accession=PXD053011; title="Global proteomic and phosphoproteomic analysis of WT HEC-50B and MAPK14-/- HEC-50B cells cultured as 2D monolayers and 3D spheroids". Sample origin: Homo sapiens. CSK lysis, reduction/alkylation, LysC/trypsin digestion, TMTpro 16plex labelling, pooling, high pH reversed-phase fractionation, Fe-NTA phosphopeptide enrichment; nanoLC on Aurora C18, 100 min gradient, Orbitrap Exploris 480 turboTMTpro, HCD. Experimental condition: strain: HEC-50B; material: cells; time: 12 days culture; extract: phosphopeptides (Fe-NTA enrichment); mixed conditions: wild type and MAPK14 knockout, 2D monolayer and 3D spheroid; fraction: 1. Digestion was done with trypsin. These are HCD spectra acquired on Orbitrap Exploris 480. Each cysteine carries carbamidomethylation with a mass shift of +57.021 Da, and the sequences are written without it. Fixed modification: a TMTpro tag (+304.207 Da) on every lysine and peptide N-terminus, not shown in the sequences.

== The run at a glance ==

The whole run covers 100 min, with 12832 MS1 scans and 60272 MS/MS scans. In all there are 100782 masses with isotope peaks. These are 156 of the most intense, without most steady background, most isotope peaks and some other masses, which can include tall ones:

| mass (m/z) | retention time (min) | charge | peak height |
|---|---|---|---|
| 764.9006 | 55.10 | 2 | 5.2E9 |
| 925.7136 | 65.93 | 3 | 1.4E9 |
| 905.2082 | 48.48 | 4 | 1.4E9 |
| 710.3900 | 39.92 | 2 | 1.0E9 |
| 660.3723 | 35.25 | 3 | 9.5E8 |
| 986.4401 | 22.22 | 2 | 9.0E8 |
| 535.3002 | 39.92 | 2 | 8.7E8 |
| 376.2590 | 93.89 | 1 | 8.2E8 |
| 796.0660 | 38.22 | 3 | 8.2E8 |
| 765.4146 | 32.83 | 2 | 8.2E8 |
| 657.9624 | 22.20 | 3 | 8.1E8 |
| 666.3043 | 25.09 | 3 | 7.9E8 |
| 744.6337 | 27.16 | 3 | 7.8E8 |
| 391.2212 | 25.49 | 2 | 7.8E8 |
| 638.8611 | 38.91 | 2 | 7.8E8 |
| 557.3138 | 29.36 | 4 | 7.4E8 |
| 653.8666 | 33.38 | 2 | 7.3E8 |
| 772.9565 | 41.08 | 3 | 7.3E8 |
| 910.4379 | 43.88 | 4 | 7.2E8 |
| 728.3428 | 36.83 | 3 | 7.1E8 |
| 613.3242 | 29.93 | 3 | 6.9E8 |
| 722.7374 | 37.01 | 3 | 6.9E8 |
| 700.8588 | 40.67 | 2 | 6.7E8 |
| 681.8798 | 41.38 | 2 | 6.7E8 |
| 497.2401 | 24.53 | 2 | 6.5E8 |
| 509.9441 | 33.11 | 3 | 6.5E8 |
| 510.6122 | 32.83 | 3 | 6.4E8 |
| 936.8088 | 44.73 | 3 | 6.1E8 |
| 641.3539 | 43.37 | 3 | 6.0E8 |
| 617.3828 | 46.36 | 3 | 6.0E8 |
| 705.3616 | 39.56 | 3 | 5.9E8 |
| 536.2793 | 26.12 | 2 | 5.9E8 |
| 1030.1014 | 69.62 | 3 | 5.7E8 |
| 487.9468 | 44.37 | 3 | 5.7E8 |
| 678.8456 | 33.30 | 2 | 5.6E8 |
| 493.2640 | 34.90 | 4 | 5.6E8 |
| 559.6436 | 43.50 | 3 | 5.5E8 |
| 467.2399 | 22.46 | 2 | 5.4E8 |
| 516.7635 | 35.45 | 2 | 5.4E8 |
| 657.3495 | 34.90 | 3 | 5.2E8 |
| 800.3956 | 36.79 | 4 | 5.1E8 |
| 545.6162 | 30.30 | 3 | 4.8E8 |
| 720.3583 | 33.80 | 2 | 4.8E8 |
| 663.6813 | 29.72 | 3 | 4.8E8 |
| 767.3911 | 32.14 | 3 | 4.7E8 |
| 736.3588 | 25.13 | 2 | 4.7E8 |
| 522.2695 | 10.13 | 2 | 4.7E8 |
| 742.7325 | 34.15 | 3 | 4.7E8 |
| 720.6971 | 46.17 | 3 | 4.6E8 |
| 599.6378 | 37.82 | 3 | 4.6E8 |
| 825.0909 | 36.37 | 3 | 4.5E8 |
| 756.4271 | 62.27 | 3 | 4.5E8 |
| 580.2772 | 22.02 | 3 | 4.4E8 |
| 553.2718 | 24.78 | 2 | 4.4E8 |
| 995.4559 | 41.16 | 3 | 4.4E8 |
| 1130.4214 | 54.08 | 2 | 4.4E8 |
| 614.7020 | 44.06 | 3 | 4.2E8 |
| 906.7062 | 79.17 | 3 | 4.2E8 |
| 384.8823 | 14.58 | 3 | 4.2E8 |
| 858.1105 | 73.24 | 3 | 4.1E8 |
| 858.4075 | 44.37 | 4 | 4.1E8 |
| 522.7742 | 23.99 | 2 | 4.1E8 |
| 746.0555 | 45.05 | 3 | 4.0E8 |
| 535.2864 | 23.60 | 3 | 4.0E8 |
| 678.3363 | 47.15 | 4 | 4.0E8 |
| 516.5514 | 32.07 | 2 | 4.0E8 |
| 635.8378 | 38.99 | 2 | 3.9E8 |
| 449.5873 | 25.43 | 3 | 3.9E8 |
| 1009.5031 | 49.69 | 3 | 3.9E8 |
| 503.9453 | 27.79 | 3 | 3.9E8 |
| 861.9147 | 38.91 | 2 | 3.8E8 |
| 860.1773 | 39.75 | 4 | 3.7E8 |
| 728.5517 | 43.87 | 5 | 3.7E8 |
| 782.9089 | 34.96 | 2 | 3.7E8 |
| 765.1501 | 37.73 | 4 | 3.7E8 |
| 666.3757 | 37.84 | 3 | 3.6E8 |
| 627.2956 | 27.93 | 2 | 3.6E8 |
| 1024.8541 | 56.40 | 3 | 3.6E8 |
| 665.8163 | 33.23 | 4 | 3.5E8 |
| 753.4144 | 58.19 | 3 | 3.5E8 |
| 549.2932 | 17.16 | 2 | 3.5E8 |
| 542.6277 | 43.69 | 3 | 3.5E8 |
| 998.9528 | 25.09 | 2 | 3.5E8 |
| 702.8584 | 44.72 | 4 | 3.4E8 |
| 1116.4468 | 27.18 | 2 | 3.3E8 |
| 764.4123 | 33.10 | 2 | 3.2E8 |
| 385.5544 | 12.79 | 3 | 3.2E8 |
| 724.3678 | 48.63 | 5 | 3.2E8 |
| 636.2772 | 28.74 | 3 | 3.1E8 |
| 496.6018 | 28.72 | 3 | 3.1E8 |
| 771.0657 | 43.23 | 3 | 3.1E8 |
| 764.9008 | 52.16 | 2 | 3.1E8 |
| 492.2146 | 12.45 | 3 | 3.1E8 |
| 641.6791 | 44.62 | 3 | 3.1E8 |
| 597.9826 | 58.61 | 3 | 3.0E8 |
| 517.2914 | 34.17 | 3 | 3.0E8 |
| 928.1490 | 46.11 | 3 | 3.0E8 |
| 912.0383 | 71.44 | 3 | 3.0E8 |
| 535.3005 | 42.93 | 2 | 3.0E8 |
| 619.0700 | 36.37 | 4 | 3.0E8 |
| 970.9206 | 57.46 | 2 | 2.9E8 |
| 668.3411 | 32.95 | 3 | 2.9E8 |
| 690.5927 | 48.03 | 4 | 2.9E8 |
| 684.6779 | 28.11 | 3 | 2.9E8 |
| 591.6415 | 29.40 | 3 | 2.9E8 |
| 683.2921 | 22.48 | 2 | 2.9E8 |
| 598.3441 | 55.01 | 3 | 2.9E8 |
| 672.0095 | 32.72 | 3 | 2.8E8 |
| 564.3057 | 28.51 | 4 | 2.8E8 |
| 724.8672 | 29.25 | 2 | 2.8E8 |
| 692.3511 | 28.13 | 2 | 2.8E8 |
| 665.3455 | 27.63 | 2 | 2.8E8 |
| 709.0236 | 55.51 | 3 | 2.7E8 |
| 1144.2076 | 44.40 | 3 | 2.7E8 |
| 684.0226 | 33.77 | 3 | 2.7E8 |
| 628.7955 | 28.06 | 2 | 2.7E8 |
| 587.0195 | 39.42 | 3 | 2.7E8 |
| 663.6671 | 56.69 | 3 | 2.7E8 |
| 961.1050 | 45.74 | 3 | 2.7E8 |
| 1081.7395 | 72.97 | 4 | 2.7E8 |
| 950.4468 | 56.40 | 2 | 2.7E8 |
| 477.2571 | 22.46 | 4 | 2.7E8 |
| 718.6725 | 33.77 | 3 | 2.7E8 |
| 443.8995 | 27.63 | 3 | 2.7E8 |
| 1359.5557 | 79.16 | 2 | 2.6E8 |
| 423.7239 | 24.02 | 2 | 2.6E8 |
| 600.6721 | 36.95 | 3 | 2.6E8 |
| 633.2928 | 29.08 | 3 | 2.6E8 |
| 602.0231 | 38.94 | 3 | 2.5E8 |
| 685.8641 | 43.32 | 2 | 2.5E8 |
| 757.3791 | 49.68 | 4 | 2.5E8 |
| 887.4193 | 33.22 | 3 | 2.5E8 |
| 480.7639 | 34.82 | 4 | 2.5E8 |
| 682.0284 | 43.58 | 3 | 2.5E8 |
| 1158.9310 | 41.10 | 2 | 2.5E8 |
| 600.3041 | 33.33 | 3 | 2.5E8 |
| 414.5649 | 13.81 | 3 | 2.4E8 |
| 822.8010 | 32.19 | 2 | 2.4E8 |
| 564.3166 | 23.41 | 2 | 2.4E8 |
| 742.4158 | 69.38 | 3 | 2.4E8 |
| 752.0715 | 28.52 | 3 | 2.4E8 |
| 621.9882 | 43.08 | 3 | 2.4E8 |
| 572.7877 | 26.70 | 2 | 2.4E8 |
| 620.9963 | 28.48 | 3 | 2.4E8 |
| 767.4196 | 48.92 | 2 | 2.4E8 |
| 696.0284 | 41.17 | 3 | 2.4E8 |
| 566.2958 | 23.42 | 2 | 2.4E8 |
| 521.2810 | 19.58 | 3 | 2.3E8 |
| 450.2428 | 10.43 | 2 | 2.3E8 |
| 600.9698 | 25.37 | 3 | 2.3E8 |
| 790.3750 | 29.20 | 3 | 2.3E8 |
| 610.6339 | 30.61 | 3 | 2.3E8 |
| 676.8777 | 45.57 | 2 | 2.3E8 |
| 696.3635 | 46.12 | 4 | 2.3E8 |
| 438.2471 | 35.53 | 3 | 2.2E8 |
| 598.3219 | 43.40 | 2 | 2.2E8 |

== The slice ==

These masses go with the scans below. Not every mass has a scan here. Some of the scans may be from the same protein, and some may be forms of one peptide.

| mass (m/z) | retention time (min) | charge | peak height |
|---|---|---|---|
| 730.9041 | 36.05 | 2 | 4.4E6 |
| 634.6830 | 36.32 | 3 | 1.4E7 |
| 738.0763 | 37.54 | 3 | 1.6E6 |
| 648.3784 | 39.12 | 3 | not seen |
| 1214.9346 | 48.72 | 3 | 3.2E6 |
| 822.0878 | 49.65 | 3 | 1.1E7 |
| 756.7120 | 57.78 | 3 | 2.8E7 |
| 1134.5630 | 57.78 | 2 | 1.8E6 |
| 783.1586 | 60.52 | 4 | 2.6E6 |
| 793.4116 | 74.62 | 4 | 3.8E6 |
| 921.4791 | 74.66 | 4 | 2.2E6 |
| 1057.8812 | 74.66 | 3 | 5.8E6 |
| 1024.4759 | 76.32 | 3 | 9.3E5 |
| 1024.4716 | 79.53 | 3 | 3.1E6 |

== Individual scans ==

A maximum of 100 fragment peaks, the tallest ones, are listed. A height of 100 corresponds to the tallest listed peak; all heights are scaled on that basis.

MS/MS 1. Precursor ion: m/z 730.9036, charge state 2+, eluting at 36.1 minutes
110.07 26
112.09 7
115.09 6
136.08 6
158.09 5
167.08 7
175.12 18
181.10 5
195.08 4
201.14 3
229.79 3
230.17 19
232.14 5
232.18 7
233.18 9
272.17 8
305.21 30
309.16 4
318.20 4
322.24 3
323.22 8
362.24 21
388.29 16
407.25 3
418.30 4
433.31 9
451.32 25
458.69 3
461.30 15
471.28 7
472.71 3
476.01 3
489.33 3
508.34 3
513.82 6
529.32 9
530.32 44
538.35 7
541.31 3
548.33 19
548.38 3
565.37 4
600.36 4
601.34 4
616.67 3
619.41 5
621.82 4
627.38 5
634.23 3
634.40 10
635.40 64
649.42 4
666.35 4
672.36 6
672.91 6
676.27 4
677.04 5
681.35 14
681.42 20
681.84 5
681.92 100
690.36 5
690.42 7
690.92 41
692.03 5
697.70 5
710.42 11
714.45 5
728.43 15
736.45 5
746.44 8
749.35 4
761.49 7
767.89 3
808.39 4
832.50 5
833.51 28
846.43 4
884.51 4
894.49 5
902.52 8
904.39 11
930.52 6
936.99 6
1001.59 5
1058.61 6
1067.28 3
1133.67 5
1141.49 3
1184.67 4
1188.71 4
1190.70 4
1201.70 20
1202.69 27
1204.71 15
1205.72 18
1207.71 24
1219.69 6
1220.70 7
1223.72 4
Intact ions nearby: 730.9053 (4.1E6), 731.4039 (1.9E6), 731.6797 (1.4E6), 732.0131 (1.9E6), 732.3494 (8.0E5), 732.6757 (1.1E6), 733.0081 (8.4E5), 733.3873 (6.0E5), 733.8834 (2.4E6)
Annotation:
- 451.32: y1+ +K
- 538.35: y2+ +S
- 635.40: y3+ +P
- 736.45: y4+ +T
- 833.51: y5+ +P
- 362.24: b1+ +G
- 461.30: b2+ +V
- 902.52: y6-H3PO4+
- 1001.59: y7-H3PO4+
- 530.32: b3-H3PO4+
- 627.38: b4-H3PO4+
- 728.43: b5-H3PO4+
- 808.39: b5-H2O+
- 433.31: a2+
- 681.92: p-H3PO4++
- 305.21: whole tag
Potential peptides:
* GVS[Phospho]PTPSK - 99%
From: Tastin (TROAP, Q12815)

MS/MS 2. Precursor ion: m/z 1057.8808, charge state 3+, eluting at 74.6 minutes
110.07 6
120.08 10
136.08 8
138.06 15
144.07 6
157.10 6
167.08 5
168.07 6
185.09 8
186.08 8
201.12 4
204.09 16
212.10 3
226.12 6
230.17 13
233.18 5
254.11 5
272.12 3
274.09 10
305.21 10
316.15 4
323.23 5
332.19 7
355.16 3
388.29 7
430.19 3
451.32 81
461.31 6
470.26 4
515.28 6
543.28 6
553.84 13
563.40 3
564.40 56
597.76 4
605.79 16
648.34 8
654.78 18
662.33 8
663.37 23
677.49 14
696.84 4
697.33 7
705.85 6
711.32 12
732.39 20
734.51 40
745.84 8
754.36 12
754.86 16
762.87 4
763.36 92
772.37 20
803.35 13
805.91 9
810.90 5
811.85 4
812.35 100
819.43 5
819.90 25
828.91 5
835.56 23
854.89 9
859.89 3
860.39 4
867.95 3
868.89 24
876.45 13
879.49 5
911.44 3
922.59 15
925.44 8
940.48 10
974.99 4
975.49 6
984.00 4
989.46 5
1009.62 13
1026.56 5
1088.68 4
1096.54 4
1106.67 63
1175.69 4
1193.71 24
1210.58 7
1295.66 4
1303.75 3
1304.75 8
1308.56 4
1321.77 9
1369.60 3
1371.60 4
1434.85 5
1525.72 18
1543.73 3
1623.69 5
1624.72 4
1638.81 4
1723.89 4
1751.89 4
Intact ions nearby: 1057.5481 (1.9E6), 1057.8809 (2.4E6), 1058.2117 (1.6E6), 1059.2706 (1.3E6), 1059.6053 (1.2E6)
Annotation:
- 451.32: y1+ +K
- 564.40: y2+ +L
- 677.49: y3+ +L
- 734.51: y4+ +G
- 835.56: y5+ +T
- 922.59: y6+ +S
- 1009.62: y7+ +S
- 1106.67: y8+ +P
- 553.84: y8++
- 1193.71: y9+ +S
- 1321.77: y10+ +Q
- 1434.85: y11+ +I
- 461.31: b1+ +R
- 663.37: b3+ +SD
- 332.19: b3++
- 597.76: b8++
- 1308.56: b9+ +N
- 654.78: b9++
- 711.32: b10++ +L
- 1623.69: b12+ +SD
- 812.35: b12++
- 868.89: b13++ +I
- 925.44: b14++ +I
- 989.46: b15++ +Q
- 1175.69: y9-H2O+
- 1303.75: y10-H2O+
- 1304.75: y10-NH3+
- 732.39: b4-H3PO4+
- 819.43: b5-H3PO4+
- 876.45: b6-H3PO4+
- 1096.54: b8-H3PO4+
- 1210.58: b9-H3PO4+
- 605.79: b9-H3PO4++
- 662.33: b10-H3PO4++
- 705.85: b11-H3PO4++
- 745.84: b11-H2O++
- 1525.72: b12-H3PO4+
- 763.36: b12-H3PO4++
- 803.35: b12-H2O++
- 1638.81: b13-H3PO4+
- 819.90: b13-H3PO4++
- 859.89: b13-H2O++
- 860.39: b13-NH3++
- 1751.89: b14-H3PO4+
- 940.48: b15-H3PO4++
- 984.00: b16-H3PO4++
- 157.10: int(SP-CO)
- 167.08: int(SP-H2O)
- 185.09: int(SP)
- 201.12: int(LS)
- 254.11: int(SPS-H2O)
- 272.12: int(SPS)
- 316.15: int(LSD)
- 430.19: int(NLSD)
- 470.26: int(DIIQ)
- 543.28: int(PSSTGL)
- 136.08: Imm-Y
- 305.21: whole tag
Potential peptides:
* RSDS[Phospho]SGGYNLSDIIQSPSSTGLLK picked at isotope +1 - 50%
* RSDSS[Phospho]GGYNLSDIIQSPSSTGLLK picked at isotope +1 - 50%
From: Inhibitor of Bruton tyrosine kinase (IBTK, Q9P2D0)

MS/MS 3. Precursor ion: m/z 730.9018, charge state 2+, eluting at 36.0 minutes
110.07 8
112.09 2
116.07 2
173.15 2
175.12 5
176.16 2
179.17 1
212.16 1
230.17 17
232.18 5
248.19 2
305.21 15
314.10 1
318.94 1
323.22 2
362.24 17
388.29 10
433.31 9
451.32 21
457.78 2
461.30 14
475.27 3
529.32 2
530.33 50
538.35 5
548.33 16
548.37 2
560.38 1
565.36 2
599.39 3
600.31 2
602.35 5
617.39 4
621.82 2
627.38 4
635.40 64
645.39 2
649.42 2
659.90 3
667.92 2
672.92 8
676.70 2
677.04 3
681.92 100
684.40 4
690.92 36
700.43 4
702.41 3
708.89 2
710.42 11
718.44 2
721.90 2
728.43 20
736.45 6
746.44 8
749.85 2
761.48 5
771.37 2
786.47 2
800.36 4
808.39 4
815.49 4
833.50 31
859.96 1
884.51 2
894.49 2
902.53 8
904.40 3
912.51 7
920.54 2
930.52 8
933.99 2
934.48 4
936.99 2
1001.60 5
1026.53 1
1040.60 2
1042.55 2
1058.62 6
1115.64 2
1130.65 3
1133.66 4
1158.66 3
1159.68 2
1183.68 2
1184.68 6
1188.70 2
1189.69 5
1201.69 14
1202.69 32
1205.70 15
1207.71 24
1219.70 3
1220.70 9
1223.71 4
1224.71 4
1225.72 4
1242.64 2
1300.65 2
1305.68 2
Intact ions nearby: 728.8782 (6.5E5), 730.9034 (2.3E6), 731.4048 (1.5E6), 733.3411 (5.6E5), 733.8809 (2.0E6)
The same precursor as scan 1 and at about the same time. Recurring here: scan 1's b1+, b2+, y1+, y2+, y3+, y4+ and y5+.
Annotation:
- 451.32: y1+ +K
- 538.35: y2+ +S
- 635.40: y3+ +P
- 736.45: y4+ +T
- 833.50: y5+ +P
- 362.24: b1+ +G
- 461.30: b2+ +V
- 617.39: y3-H2O+
- 718.44: y4-H2O+
- 815.49: y5-H2O+
- 902.53: y6-H3PO4+
- 1001.60: y7-H3PO4+
- 530.33: b3-H3PO4+
- 627.38: b4-H3PO4+
- 728.43: b5-H3PO4+
- 808.39: b5-H2O+
- 912.51: b7-H3PO4+
- 433.31: a2+
- 600.31: a3+
- 681.92: p-H3PO4++
- 721.90: p-H2O++
- 305.21: whole tag
Potential peptides:
* GVS[Phospho]PTPSK - 99%
From: Tastin (TROAP, Q12815)

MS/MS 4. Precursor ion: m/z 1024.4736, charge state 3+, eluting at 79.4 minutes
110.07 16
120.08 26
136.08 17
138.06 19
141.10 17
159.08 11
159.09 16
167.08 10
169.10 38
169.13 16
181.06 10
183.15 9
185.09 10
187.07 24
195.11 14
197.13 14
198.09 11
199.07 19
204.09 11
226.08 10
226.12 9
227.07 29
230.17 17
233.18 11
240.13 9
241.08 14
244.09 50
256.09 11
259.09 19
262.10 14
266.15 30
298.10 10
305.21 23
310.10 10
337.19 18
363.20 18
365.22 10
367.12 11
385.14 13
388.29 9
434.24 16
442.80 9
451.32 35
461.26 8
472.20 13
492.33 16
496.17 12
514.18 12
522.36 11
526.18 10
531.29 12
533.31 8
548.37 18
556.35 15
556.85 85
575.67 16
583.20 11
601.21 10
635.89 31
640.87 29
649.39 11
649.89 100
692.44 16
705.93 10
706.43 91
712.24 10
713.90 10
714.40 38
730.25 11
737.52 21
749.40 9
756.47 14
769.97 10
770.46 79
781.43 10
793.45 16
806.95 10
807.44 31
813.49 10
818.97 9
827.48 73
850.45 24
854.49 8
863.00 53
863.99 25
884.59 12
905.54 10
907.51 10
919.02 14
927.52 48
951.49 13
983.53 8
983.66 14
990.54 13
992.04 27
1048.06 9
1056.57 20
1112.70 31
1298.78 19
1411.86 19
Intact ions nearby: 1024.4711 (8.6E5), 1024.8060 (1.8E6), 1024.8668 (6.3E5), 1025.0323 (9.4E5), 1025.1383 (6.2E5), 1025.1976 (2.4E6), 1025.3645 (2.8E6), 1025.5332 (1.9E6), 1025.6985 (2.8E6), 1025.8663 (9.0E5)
Annotation:
- 262.10: y2+ +EN
- 737.52: b1+ +K
- 884.59: b2+ +F
- 442.80: b2++
- 983.66: b3+ +V
- 492.33: b3++
- 1112.70: b4+ +E
- 556.85: b4++
- 1298.78: b5+ +W
- 649.89: b5++
- 1411.86: b6+ +L
- 706.43: b6++
- 770.46: b7++ +Q
- 827.48: b8++ +N
- 863.00: b9++ +A
- 927.52: b10++ +E
- 992.04: b11++ +E
- 1056.57: b12++ +E
- 244.09: y2-H2O+
- 818.97: b8-NH3++
- 854.49: b9-NH3++
- 919.02: b10-NH3++
- 983.53: b11-NH3++
- 1048.06: b12-NH3++
- 159.08: int(EG-CO)
- 187.07: int(EG)
- 241.08: int(EE-H2O)
- 259.09: int(EE)
- 120.08: Imm-F
- 159.09: Imm-W
- 305.21: whole tag
Potential peptides:
* KFVEWLQNAEEESES[Phospho]EGEEN - 70%
* KFVEWLQNAEEES[Phospho]ESEGEEN - 30%
From: eIF5-mimic protein 1 (BZW2, Q9Y6E2)

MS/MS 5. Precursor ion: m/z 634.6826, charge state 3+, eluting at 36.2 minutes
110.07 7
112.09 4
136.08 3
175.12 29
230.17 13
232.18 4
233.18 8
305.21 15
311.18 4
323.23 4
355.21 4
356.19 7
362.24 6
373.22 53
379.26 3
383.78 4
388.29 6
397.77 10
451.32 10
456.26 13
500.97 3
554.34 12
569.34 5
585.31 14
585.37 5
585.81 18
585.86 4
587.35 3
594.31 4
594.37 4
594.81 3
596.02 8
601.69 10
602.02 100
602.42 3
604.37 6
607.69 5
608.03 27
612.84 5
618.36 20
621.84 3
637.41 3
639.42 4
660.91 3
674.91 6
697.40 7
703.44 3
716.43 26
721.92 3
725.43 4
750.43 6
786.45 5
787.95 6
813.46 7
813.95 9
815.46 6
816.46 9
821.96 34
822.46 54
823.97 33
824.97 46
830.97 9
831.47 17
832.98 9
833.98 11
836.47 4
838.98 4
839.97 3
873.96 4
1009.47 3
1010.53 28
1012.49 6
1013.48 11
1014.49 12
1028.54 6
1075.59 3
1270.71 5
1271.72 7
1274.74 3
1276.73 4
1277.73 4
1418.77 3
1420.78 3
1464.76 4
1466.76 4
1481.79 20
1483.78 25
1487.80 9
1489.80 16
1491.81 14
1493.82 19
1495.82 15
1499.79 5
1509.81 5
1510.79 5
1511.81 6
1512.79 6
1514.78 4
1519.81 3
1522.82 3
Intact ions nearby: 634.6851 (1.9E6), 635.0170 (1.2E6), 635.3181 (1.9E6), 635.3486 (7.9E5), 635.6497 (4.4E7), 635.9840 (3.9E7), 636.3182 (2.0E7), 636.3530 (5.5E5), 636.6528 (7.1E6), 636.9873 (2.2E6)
Annotation:
- 175.12: y1+ +R
- 373.22: y3+ +PT
- 362.24: b1+ +G
- 397.77: b2++ +K
- 554.34: b5++ +PSE
- 618.36: b6++ +Q
- 674.91: b7++ +L
- 813.95: b9++ +T[Phospho]P
- 355.21: y3-H2O+
- 356.19: y3-NH3+
- 456.26: y4-H3PO4+
- 569.34: y5-H3PO4+
- 697.40: y6-H3PO4+
- 1010.53: y9-H3PO4+
- 721.92: y10-H3PO4++
- 1511.81: b8-H2O+
- 1512.79: b8-NH3+
- 716.43: b8-H3PO4++
- 602.02: p-H3PO4+++
- 112.09: Imm-R-NH3
- 305.21: whole tag
Potential peptides:
* GKPSEQLT[Phospho]PTR - 99%
From: Genetic suppressor element 1 (GSE1, Q14687)

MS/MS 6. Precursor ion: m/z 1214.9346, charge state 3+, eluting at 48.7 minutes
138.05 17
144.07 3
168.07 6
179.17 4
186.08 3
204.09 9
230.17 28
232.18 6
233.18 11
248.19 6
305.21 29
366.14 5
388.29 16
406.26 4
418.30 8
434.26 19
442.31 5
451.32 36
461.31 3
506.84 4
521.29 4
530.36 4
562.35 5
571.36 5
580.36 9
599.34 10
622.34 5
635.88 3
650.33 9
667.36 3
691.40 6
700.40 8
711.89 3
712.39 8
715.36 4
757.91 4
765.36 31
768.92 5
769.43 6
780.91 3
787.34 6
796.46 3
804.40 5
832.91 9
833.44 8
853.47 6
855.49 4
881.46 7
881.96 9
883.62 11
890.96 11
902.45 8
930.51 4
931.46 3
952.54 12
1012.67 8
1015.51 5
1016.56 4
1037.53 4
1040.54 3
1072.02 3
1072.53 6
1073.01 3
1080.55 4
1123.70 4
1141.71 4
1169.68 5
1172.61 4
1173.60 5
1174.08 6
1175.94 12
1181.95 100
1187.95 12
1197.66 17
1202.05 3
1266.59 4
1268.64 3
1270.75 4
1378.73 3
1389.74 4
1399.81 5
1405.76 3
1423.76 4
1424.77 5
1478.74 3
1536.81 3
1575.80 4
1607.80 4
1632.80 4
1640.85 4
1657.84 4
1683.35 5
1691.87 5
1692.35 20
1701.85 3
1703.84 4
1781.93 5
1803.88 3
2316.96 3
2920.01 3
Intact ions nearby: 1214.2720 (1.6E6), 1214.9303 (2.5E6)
Annotation:
- 451.32: y1+ +K
- 883.62: y2+ +K
- 442.31: y2++
- 1012.67: y3+ +E
- 506.84: y3++
- 1141.71: y4+ +E
- 571.36: y4++
- 890.96: y9++
- 418.30: b1+ +L
- 1123.70: y4-H2O+
- 562.35: y4-H2O++
- 881.96: y9-H2O++
- 1172.61: b7-NH3+
- 305.21: whole tag
Potential peptides:
* LALS[Phospho]TRYSPDEMNNS[Phospho]PNFEEKK - 25%
* LALSTRY[Phospho]SPDEMNNS[Phospho]PNFEEKK - 5%
* LALSTRYS[Phospho]PDEMNNS[Phospho]PNFEEKK - 5%
* LALS[Phospho]TRYS[Phospho]PDEMNNSPNFEEKK - 5%
From: Genetic suppressor element 1 (GSE1, Q14687), if the peptide is right

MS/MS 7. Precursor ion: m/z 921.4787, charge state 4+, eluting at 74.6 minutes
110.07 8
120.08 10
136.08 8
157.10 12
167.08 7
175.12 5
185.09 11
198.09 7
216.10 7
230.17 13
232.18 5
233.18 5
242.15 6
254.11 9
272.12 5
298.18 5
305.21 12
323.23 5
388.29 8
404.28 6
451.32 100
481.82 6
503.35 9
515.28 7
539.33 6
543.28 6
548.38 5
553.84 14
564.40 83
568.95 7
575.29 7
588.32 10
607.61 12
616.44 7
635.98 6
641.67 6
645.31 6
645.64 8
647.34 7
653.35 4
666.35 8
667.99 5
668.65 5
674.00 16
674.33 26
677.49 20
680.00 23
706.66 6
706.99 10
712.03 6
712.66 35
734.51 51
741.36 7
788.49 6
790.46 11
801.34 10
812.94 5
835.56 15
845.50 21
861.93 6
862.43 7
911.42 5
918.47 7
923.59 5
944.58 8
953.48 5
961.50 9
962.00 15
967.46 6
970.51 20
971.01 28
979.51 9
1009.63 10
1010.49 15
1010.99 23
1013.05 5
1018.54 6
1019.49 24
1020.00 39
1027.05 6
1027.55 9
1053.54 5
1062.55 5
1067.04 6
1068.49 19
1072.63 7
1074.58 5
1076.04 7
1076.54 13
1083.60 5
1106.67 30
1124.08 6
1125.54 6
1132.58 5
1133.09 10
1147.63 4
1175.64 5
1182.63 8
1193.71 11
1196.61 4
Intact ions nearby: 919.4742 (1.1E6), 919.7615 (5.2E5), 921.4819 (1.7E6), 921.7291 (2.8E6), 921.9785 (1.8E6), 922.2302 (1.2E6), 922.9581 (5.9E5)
Annotation:
- 451.32: y1+ +K
- 564.40: y2+ +L
- 677.49: y3+ +L
- 734.51: y4+ +G
- 835.56: y5+ +T
- 1009.63: y7+ +SS
- 1106.67: y8+ +P
- 553.84: y8++
- 1193.71: y9+ +S
- 1175.64: b4+
- 588.32: b4++
- 607.61: b10+++
- 967.46: b11++ +L
- 645.31: b11+++
- 1068.49: b13++ +SD
- 712.66: b13+++
- 481.82: b3-H3PO4++
- 539.33: b4-H3PO4++
- 666.35: b6-H3PO4++
- 861.93: b10-H3PO4++
- 918.47: b11-H3PO4++
- 1019.49: b13-H3PO4++
- 1076.04: b14-H3PO4++
- 1132.58: b15-H3PO4++
- 1196.61: b16-H3PO4++
- 157.10: int(SP-CO)
- 167.08: int(SP-H2O)
- 185.09: int(SP)
- 198.09: int(QS-H2O)
- 216.10: int(QS)
- 242.15: int(IQ)
- 254.11: int(SPS-H2O)
- 272.12: int(SPS)
- 543.28: int(PSSTGL)
- 136.08: Imm-Y
- 305.21: whole tag
- 645.64: b11+++ isotope
- 862.43: b10-H3PO4++ isotope
- 1020.00: b13-H3PO4++ isotope
- 1076.54: b14-H3PO4++ isotope
- 1133.09: b15-H3PO4++ isotope
Potential peptides:
* KRS[Phospho]DSS[Phospho]GGYNLSDIIQSPSSTGLLK - 60%
* KRS[Phospho]DS[Phospho]SGGYNLSDIIQSPSSTGLLK - 35%
From: Inhibitor of Bruton tyrosine kinase (IBTK, Q9P2D0)

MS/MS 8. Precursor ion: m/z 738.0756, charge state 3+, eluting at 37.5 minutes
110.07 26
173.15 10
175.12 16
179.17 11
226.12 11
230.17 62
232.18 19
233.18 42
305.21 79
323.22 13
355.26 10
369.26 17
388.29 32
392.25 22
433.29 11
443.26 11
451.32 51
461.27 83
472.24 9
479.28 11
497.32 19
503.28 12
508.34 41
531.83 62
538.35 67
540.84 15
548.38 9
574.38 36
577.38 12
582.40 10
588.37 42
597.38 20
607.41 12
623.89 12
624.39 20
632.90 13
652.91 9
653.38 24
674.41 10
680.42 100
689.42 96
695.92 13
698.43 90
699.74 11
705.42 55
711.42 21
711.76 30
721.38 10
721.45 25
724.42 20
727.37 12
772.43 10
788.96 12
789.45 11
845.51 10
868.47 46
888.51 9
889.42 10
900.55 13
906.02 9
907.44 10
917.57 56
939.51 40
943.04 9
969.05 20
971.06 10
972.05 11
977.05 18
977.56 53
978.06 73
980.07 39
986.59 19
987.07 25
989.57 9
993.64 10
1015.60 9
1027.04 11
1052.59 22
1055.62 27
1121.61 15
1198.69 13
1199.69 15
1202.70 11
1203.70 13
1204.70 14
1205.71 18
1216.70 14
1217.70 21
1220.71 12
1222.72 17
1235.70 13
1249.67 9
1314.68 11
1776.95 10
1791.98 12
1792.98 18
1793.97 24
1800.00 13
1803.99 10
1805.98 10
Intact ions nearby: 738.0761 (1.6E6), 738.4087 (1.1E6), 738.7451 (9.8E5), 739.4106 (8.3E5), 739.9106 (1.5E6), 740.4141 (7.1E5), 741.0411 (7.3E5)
Annotation:
- 451.32: y1+ +K
- 538.35: y2+ +S
- 653.38: y3+ +D
- 724.42: y4+ +A
- 868.47: y6+ +GS
- 939.51: y7+ +A
- 1052.59: y8+ +I
- 369.26: b1++ +K
- 433.29: b2++ +Q
- 993.64: b3+ +Q
- 497.32: b3++
- 1121.61: y9-H3PO4+
- 1249.67: y10-H3PO4+
- 531.83: b4-H3PO4++
- 588.37: b5-H3PO4++
- 623.89: b6-H3PO4++
- 695.92: b8-H3PO4++
- 788.96: b10-H3PO4++
- 705.42: p-H3PO4+++
- 305.21: whole tag
Potential peptides:
* KQQS[Phospho]IAGSADSK - 99%
From: Aminoacyl tRNA synthase complex-interacting multifunctional protein 1 (AIMP1, Q12904)

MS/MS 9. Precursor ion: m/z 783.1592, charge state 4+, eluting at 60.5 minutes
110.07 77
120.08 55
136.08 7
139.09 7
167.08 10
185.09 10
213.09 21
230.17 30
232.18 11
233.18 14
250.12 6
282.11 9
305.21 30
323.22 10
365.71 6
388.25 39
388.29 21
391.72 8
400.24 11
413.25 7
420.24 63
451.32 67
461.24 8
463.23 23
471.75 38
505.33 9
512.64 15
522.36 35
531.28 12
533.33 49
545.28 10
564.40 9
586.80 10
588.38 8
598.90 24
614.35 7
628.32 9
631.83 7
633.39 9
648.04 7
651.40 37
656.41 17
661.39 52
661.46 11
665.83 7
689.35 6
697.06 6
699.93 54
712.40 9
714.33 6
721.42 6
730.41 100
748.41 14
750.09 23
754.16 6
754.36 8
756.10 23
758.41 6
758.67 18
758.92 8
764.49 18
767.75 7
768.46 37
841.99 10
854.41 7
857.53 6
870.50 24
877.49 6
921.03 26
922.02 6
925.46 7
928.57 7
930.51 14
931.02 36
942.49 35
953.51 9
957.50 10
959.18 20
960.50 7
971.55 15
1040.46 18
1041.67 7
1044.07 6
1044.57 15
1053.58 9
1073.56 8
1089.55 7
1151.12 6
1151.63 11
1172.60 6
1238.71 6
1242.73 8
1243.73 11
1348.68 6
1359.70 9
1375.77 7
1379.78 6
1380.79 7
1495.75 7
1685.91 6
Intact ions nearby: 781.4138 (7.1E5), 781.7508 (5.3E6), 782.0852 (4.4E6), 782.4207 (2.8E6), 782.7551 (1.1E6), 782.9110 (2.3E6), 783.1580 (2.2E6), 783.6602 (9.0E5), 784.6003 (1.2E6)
Annotation:
- 451.32: y1+ +K
- 522.36: y2+ +A
- 651.40: y3+ +E
- 764.49: y4+ +I
- 598.90: y5++ +K
- 656.41: y6++ +D
- 699.93: y7++ +S
- 768.46: y8++ +H
- 512.64: y8+++
- 841.99: y9++ +F
- 870.50: y10++ +G
- 921.03: y11++ +T
- 614.35: y11+++
- 971.55: y12++ +T
- 648.04: y12+++
- 697.06: y13+++ +F
- 1151.12: y15++ +PD
- 767.75: y15+++
- 420.24: b1+ +D
- 533.33: b2+ +L
- 661.39: b3+ +Q
- 1040.46: b6+ +S[Phospho]PD
- 730.41: b4-H3PO4+
- 942.49: b6-H3PO4+
- 1089.55: b7-H3PO4+
- 1348.68: b10-H3PO4+
- 1495.75: b11-H3PO4+
- 505.33: a2+
- 633.39: a3+
- 758.41: p-H3PO4++++
- 185.09: int(PD-CO)
- 213.09: int(PD)
- 110.07: Imm-H
- 120.08: Imm-F
- 305.21: whole tag
- 758.67: p-H3PO4++++ isotope
- 758.92: p-H3PO4++++ 2nd isotope
- 1151.63: y15++ isotope
Potential peptides:
* DLQS[Phospho]PDFTTGFHSDKIEAK picked at isotope +1 - 99%
From: Inhibitor of Bruton tyrosine kinase (IBTK, Q9P2D0)

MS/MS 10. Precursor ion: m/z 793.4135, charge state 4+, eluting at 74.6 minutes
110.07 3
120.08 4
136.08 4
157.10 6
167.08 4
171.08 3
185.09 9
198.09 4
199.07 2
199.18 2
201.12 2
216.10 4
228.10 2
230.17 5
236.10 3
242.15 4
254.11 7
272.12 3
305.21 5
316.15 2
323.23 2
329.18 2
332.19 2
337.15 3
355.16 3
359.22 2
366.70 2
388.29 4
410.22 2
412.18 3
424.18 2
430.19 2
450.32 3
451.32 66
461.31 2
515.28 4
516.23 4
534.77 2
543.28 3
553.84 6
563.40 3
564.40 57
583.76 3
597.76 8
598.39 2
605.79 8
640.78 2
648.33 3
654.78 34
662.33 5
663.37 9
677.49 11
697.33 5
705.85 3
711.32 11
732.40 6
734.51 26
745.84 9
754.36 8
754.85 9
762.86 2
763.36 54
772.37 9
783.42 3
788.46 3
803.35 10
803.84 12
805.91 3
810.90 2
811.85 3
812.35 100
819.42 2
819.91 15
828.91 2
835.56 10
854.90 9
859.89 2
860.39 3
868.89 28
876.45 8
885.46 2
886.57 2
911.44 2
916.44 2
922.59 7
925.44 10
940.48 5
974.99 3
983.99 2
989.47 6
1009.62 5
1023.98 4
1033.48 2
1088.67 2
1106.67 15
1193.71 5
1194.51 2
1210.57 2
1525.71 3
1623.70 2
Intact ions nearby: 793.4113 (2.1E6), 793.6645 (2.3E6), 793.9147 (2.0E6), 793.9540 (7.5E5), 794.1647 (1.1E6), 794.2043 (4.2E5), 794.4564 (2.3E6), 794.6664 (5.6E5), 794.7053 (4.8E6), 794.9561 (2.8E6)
Annotation:
- 451.32: y1+ +K
- 564.40: y2+ +L
- 677.49: y3+ +L
- 734.51: y4+ +G
- 835.56: y5+ +T
- 922.59: y6+ +S
- 1009.62: y7+ +S
- 1106.67: y8+ +P
- 553.84: y8++
- 1193.71: y9+ +S
- 461.31: b1+ +R
- 663.37: b3+ +SD
- 332.19: b3++
- 516.23: b7++
- 1194.51: b8+ +Y
- 597.76: b8++
- 654.78: b9++ +N
- 711.32: b10++ +L
- 1623.70: b12+ +SD
- 812.35: b12++
- 868.89: b13++ +I
- 925.44: b14++ +I
- 989.47: b15++ +Q
- 1088.67: y8-H2O+
- 732.40: b4-H3PO4+
- 366.70: b4-H3PO4++
- 410.22: b5-H3PO4++
- 876.45: b6-H3PO4+
- 1210.57: b9-H3PO4+
- 605.79: b9-H3PO4++
- 662.33: b10-H3PO4++
- 705.85: b11-H3PO4++
- 745.84: b11-H2O++
- 1525.71: b12-H3PO4+
- 763.36: b12-H3PO4++
- 803.35: b12-H2O++
- 803.84: b12-NH3++
- 819.91: b13-H3PO4++
- 859.89: b13-H2O++
- 860.39: b13-NH3++
- 916.44: b14-H2O++
- 940.48: b15-H3PO4++
- 983.99: b16-H3PO4++
- 1023.98: b16-H2O++
- 157.10: int(SP-CO)
- 167.08: int(SP-H2O)
- 185.09: int(SP)
- 198.09: int(QS-H2O)
- 201.12: int(LS)
- 216.10: int(QS)
- 242.15: int(IQ)
- 254.11: int(SPS-H2O)
- 272.12: int(SPS)
- 316.15: int(LSD)
- 329.18: int(IQS)
- 430.19: int(NLSD)
- 543.28: int(PSSTGL)
- 136.08: Imm-Y
- 305.21: whole tag
Potential peptides:
* RSDS[Phospho]SGGYNLSDIIQSPSSTGLLK - 90%
* RSDSS[Phospho]GGYNLSDIIQSPSSTGLLK - 5%
From: Inhibitor of Bruton tyrosine kinase (IBTK, Q9P2D0)

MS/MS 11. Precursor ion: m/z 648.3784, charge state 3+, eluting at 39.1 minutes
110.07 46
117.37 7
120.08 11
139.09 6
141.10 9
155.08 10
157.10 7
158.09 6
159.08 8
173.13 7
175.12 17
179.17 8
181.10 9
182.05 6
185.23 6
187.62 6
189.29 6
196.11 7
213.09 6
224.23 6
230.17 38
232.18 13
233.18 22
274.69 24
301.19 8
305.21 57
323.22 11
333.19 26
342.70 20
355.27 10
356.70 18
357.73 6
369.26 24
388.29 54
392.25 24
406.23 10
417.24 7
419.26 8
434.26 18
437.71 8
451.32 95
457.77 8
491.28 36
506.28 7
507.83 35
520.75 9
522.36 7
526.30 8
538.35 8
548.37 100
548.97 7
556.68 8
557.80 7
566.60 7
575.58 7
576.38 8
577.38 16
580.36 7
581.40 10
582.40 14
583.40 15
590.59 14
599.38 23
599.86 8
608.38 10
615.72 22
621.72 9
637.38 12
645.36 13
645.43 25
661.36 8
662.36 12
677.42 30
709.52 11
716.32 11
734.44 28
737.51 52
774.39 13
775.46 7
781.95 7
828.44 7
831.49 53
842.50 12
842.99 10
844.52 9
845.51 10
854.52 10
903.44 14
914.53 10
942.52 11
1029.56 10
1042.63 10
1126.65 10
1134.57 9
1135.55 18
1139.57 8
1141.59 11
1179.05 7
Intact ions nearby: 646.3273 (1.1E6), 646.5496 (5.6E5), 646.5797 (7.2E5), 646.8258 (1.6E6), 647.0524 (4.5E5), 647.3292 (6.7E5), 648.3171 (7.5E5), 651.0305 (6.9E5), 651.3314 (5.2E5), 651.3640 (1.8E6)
Annotation:
- 451.32: y1+ +K
- 580.36: y2+ +E
- 677.42: y3+ +P
- 734.44: y4+ +G
- 831.49: y5+ +P
- 737.51: b1+ +K
- 369.26: b1++
- 914.53: y6-H3PO4+
- 457.77: y6-H3PO4++
- 507.83: b4-H3PO4++
- 709.52: a1+
- 615.72: p-H3PO4+++
- 305.21: whole tag
Potential peptides:
* KPPT[Phospho]PGPEK - 99%
From: Uncharacterized protein C15orf39 (C15orf39, Q6ZRI6)

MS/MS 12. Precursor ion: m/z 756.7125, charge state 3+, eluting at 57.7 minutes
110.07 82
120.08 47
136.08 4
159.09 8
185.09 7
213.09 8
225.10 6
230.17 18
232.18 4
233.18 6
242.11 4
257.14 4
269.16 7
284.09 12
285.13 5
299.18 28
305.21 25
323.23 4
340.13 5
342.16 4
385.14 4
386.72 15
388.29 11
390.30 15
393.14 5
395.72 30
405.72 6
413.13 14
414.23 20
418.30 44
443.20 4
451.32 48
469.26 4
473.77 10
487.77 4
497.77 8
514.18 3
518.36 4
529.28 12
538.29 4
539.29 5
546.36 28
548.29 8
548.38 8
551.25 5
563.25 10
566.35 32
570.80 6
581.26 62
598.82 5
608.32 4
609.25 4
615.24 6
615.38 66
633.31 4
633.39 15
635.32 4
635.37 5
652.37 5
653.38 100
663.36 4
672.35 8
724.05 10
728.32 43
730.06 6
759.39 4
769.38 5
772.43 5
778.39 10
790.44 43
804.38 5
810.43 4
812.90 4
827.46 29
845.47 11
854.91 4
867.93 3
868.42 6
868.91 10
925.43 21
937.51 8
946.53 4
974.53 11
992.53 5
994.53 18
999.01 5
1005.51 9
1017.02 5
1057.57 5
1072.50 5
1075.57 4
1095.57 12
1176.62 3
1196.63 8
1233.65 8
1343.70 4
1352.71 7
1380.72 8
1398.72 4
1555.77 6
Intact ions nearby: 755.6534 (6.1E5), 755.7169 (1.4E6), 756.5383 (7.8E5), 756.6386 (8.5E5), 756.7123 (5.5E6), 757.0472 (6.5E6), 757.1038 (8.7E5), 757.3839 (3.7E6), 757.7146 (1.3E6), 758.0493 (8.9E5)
Annotation:
- 451.32: y1+ +K
- 566.35: y2+ +D
- 653.38: y3+ +S
- 790.44: y4+ +H
- 395.72: y4++
- 937.51: y5+ +F
- 469.26: y5++
- 994.53: y6+ +G
- 497.77: y6++
- 1095.57: y7+ +T
- 548.29: y7++
- 1196.63: y8+ +T
- 598.82: y8++
- 1343.70: y9+ +F
- 672.35: y9++
- 1555.77: y11+ +PD
- 778.39: y11++
- 418.30: b1+ +L
- 546.36: b2+ +Q
- 925.43: b5+ +S[Phospho]PD
- 1072.50: b6+ +F
- 635.37: y3-H2O+
- 772.43: y4-H2O+
- 386.72: y4-H2O++
- 539.29: y7-H2O++
- 769.38: y11-H2O++
- 812.90: y12-H3PO4++
- 615.38: b3-H3PO4+
- 827.46: b5-H3PO4+
- 974.53: b6-H3PO4+
- 1075.57: b7-H3PO4+
- 1176.62: b8-H3PO4+
- 1233.65: b9-H3PO4+
- 1380.72: b10-H3PO4+
- 759.39: b11-H3PO4++
- 390.30: a1+
- 518.36: a2+
- 724.05: p-H3PO4+++
- 185.09: int(PD-CO)
- 213.09: int(PD)
- 225.10: int(HS)
- 257.14: int(FH-CO)
- 285.13: int(FH)
- 340.13: int(HSD)
- 342.16: int(GFH)
- 110.07: Imm-H
- 120.08: Imm-F
- 305.21: whole tag
Potential peptides:
* LQS[Phospho]PDFTTGFHSDK - 99%
From: Inhibitor of Bruton tyrosine kinase (IBTK, Q9P2D0)

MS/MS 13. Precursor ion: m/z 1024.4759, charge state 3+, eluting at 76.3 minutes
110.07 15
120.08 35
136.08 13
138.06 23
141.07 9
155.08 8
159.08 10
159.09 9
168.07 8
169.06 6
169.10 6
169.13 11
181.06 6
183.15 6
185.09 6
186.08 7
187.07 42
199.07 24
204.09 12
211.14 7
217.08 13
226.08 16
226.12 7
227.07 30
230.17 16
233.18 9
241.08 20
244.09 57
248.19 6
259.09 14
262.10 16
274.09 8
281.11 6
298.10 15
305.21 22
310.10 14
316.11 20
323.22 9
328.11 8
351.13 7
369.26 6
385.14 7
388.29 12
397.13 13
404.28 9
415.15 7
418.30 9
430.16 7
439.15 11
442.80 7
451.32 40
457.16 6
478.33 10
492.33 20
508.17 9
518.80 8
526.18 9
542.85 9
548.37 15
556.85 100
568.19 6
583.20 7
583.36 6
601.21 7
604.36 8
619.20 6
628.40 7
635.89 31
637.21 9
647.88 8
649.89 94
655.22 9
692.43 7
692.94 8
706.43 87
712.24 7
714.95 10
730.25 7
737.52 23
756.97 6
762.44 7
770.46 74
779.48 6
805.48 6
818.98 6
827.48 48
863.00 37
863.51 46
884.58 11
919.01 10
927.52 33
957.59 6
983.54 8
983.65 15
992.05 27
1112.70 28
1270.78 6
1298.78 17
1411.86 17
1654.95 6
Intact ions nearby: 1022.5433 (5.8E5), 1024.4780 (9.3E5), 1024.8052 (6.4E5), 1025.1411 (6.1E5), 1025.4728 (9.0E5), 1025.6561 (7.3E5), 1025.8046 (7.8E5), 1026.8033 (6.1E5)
Annotation:
- 262.10: y2+ +EN
- 737.52: b1+ +K
- 369.26: b1++
- 884.58: b2+ +F
- 442.80: b2++
- 983.65: b3+ +V
- 492.33: b3++
- 1112.70: b4+ +E
- 556.85: b4++
- 1298.78: b5+ +W
- 649.89: b5++
- 1411.86: b6+ +L
- 706.43: b6++
- 770.46: b7++ +Q
- 827.48: b8++ +N
- 863.00: b9++ +A
- 927.52: b10++ +E
- 992.05: b11++ +E
- 244.09: y2-H2O+
- 430.16: y4-H2O+
- 818.98: b8-NH3++
- 919.01: b10-NH3++
- 983.54: b11-NH3++
- 1270.78: a5+
- 159.08: int(EG-CO)
- 169.06: int(EG-H2O)
- 187.07: int(EG)
- 199.07: int(ES-H2O)
- 217.08: int(ES)
- 241.08: int(EE-H2O)
- 259.09: int(EE)
- 298.10: int(EGE-H2O)
- 316.11: int(EGE)
- 120.08: Imm-F
- 159.09: Imm-W
- 305.21: whole tag
- 863.51: b9++ isotope
Potential peptides:
* KFVEWLQNAEEESES[Phospho]EGEEN - 50%
* KFVEWLQNAEEES[Phospho]ESEGEEN - 50%
From: eIF5-mimic protein 1 (BZW2, Q9Y6E2)

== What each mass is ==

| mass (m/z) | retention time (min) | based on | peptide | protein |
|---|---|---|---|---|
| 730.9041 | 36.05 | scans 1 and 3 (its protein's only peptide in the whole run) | GVS[Phospho]PTPSK | TROAP (rests on one peptide) |
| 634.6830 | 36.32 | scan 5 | GKPSEQLT[Phospho]PTR | GSE1 |
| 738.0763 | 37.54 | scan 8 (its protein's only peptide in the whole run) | KQQS[Phospho]IAGSADSK | AIMP1 (rests on one peptide) |
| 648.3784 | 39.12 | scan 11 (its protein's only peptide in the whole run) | KPPT[Phospho]PGPEK | C15orf39 (rests on one peptide) |
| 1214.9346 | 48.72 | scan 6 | LALS[Phospho]TRYSPDEMNNS[Phospho]PNFEEKK (only a guess) | GSE1, if the peptide is right |
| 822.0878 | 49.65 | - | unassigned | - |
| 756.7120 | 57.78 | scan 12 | LQS[Phospho]PDFTTGFHSDK | IBTK |
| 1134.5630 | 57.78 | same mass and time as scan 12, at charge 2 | LQS[Phospho]PDFTTGFHSDK | IBTK |
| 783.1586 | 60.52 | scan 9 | DLQS[Phospho]PDFTTGFHSDKIEAK picked at isotope +1 | IBTK |
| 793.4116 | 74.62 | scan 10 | RSDS[Phospho]SGGYNLSDIIQSPSSTGLLK (site uncertain) | IBTK |
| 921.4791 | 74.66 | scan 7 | KRS[Phospho]DSS[Phospho]GGYNLSDIIQSPSSTGLLK (site uncertain) | IBTK |
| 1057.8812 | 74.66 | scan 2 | RSDS[Phospho]SGGYNLSDIIQSPSSTGLLK picked at isotope +1 (site uncertain) | IBTK |
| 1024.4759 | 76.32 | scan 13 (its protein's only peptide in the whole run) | KFVEWLQNAEEESES[Phospho]EGEEN (site uncertain) | BZW2 (rests on one peptide) |
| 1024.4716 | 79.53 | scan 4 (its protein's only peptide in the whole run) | KFVEWLQNAEEESES[Phospho]EGEEN (site uncertain) | BZW2 (rests on one peptide) |

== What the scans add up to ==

- Scans 2, 7, 9, 10 and 12: 4 peptides of Inhibitor of Bruton tyrosine kinase (IBTK, Q9P2D0). These scans cover residues 988-1012 and 1042-1060 of its 1353 residues.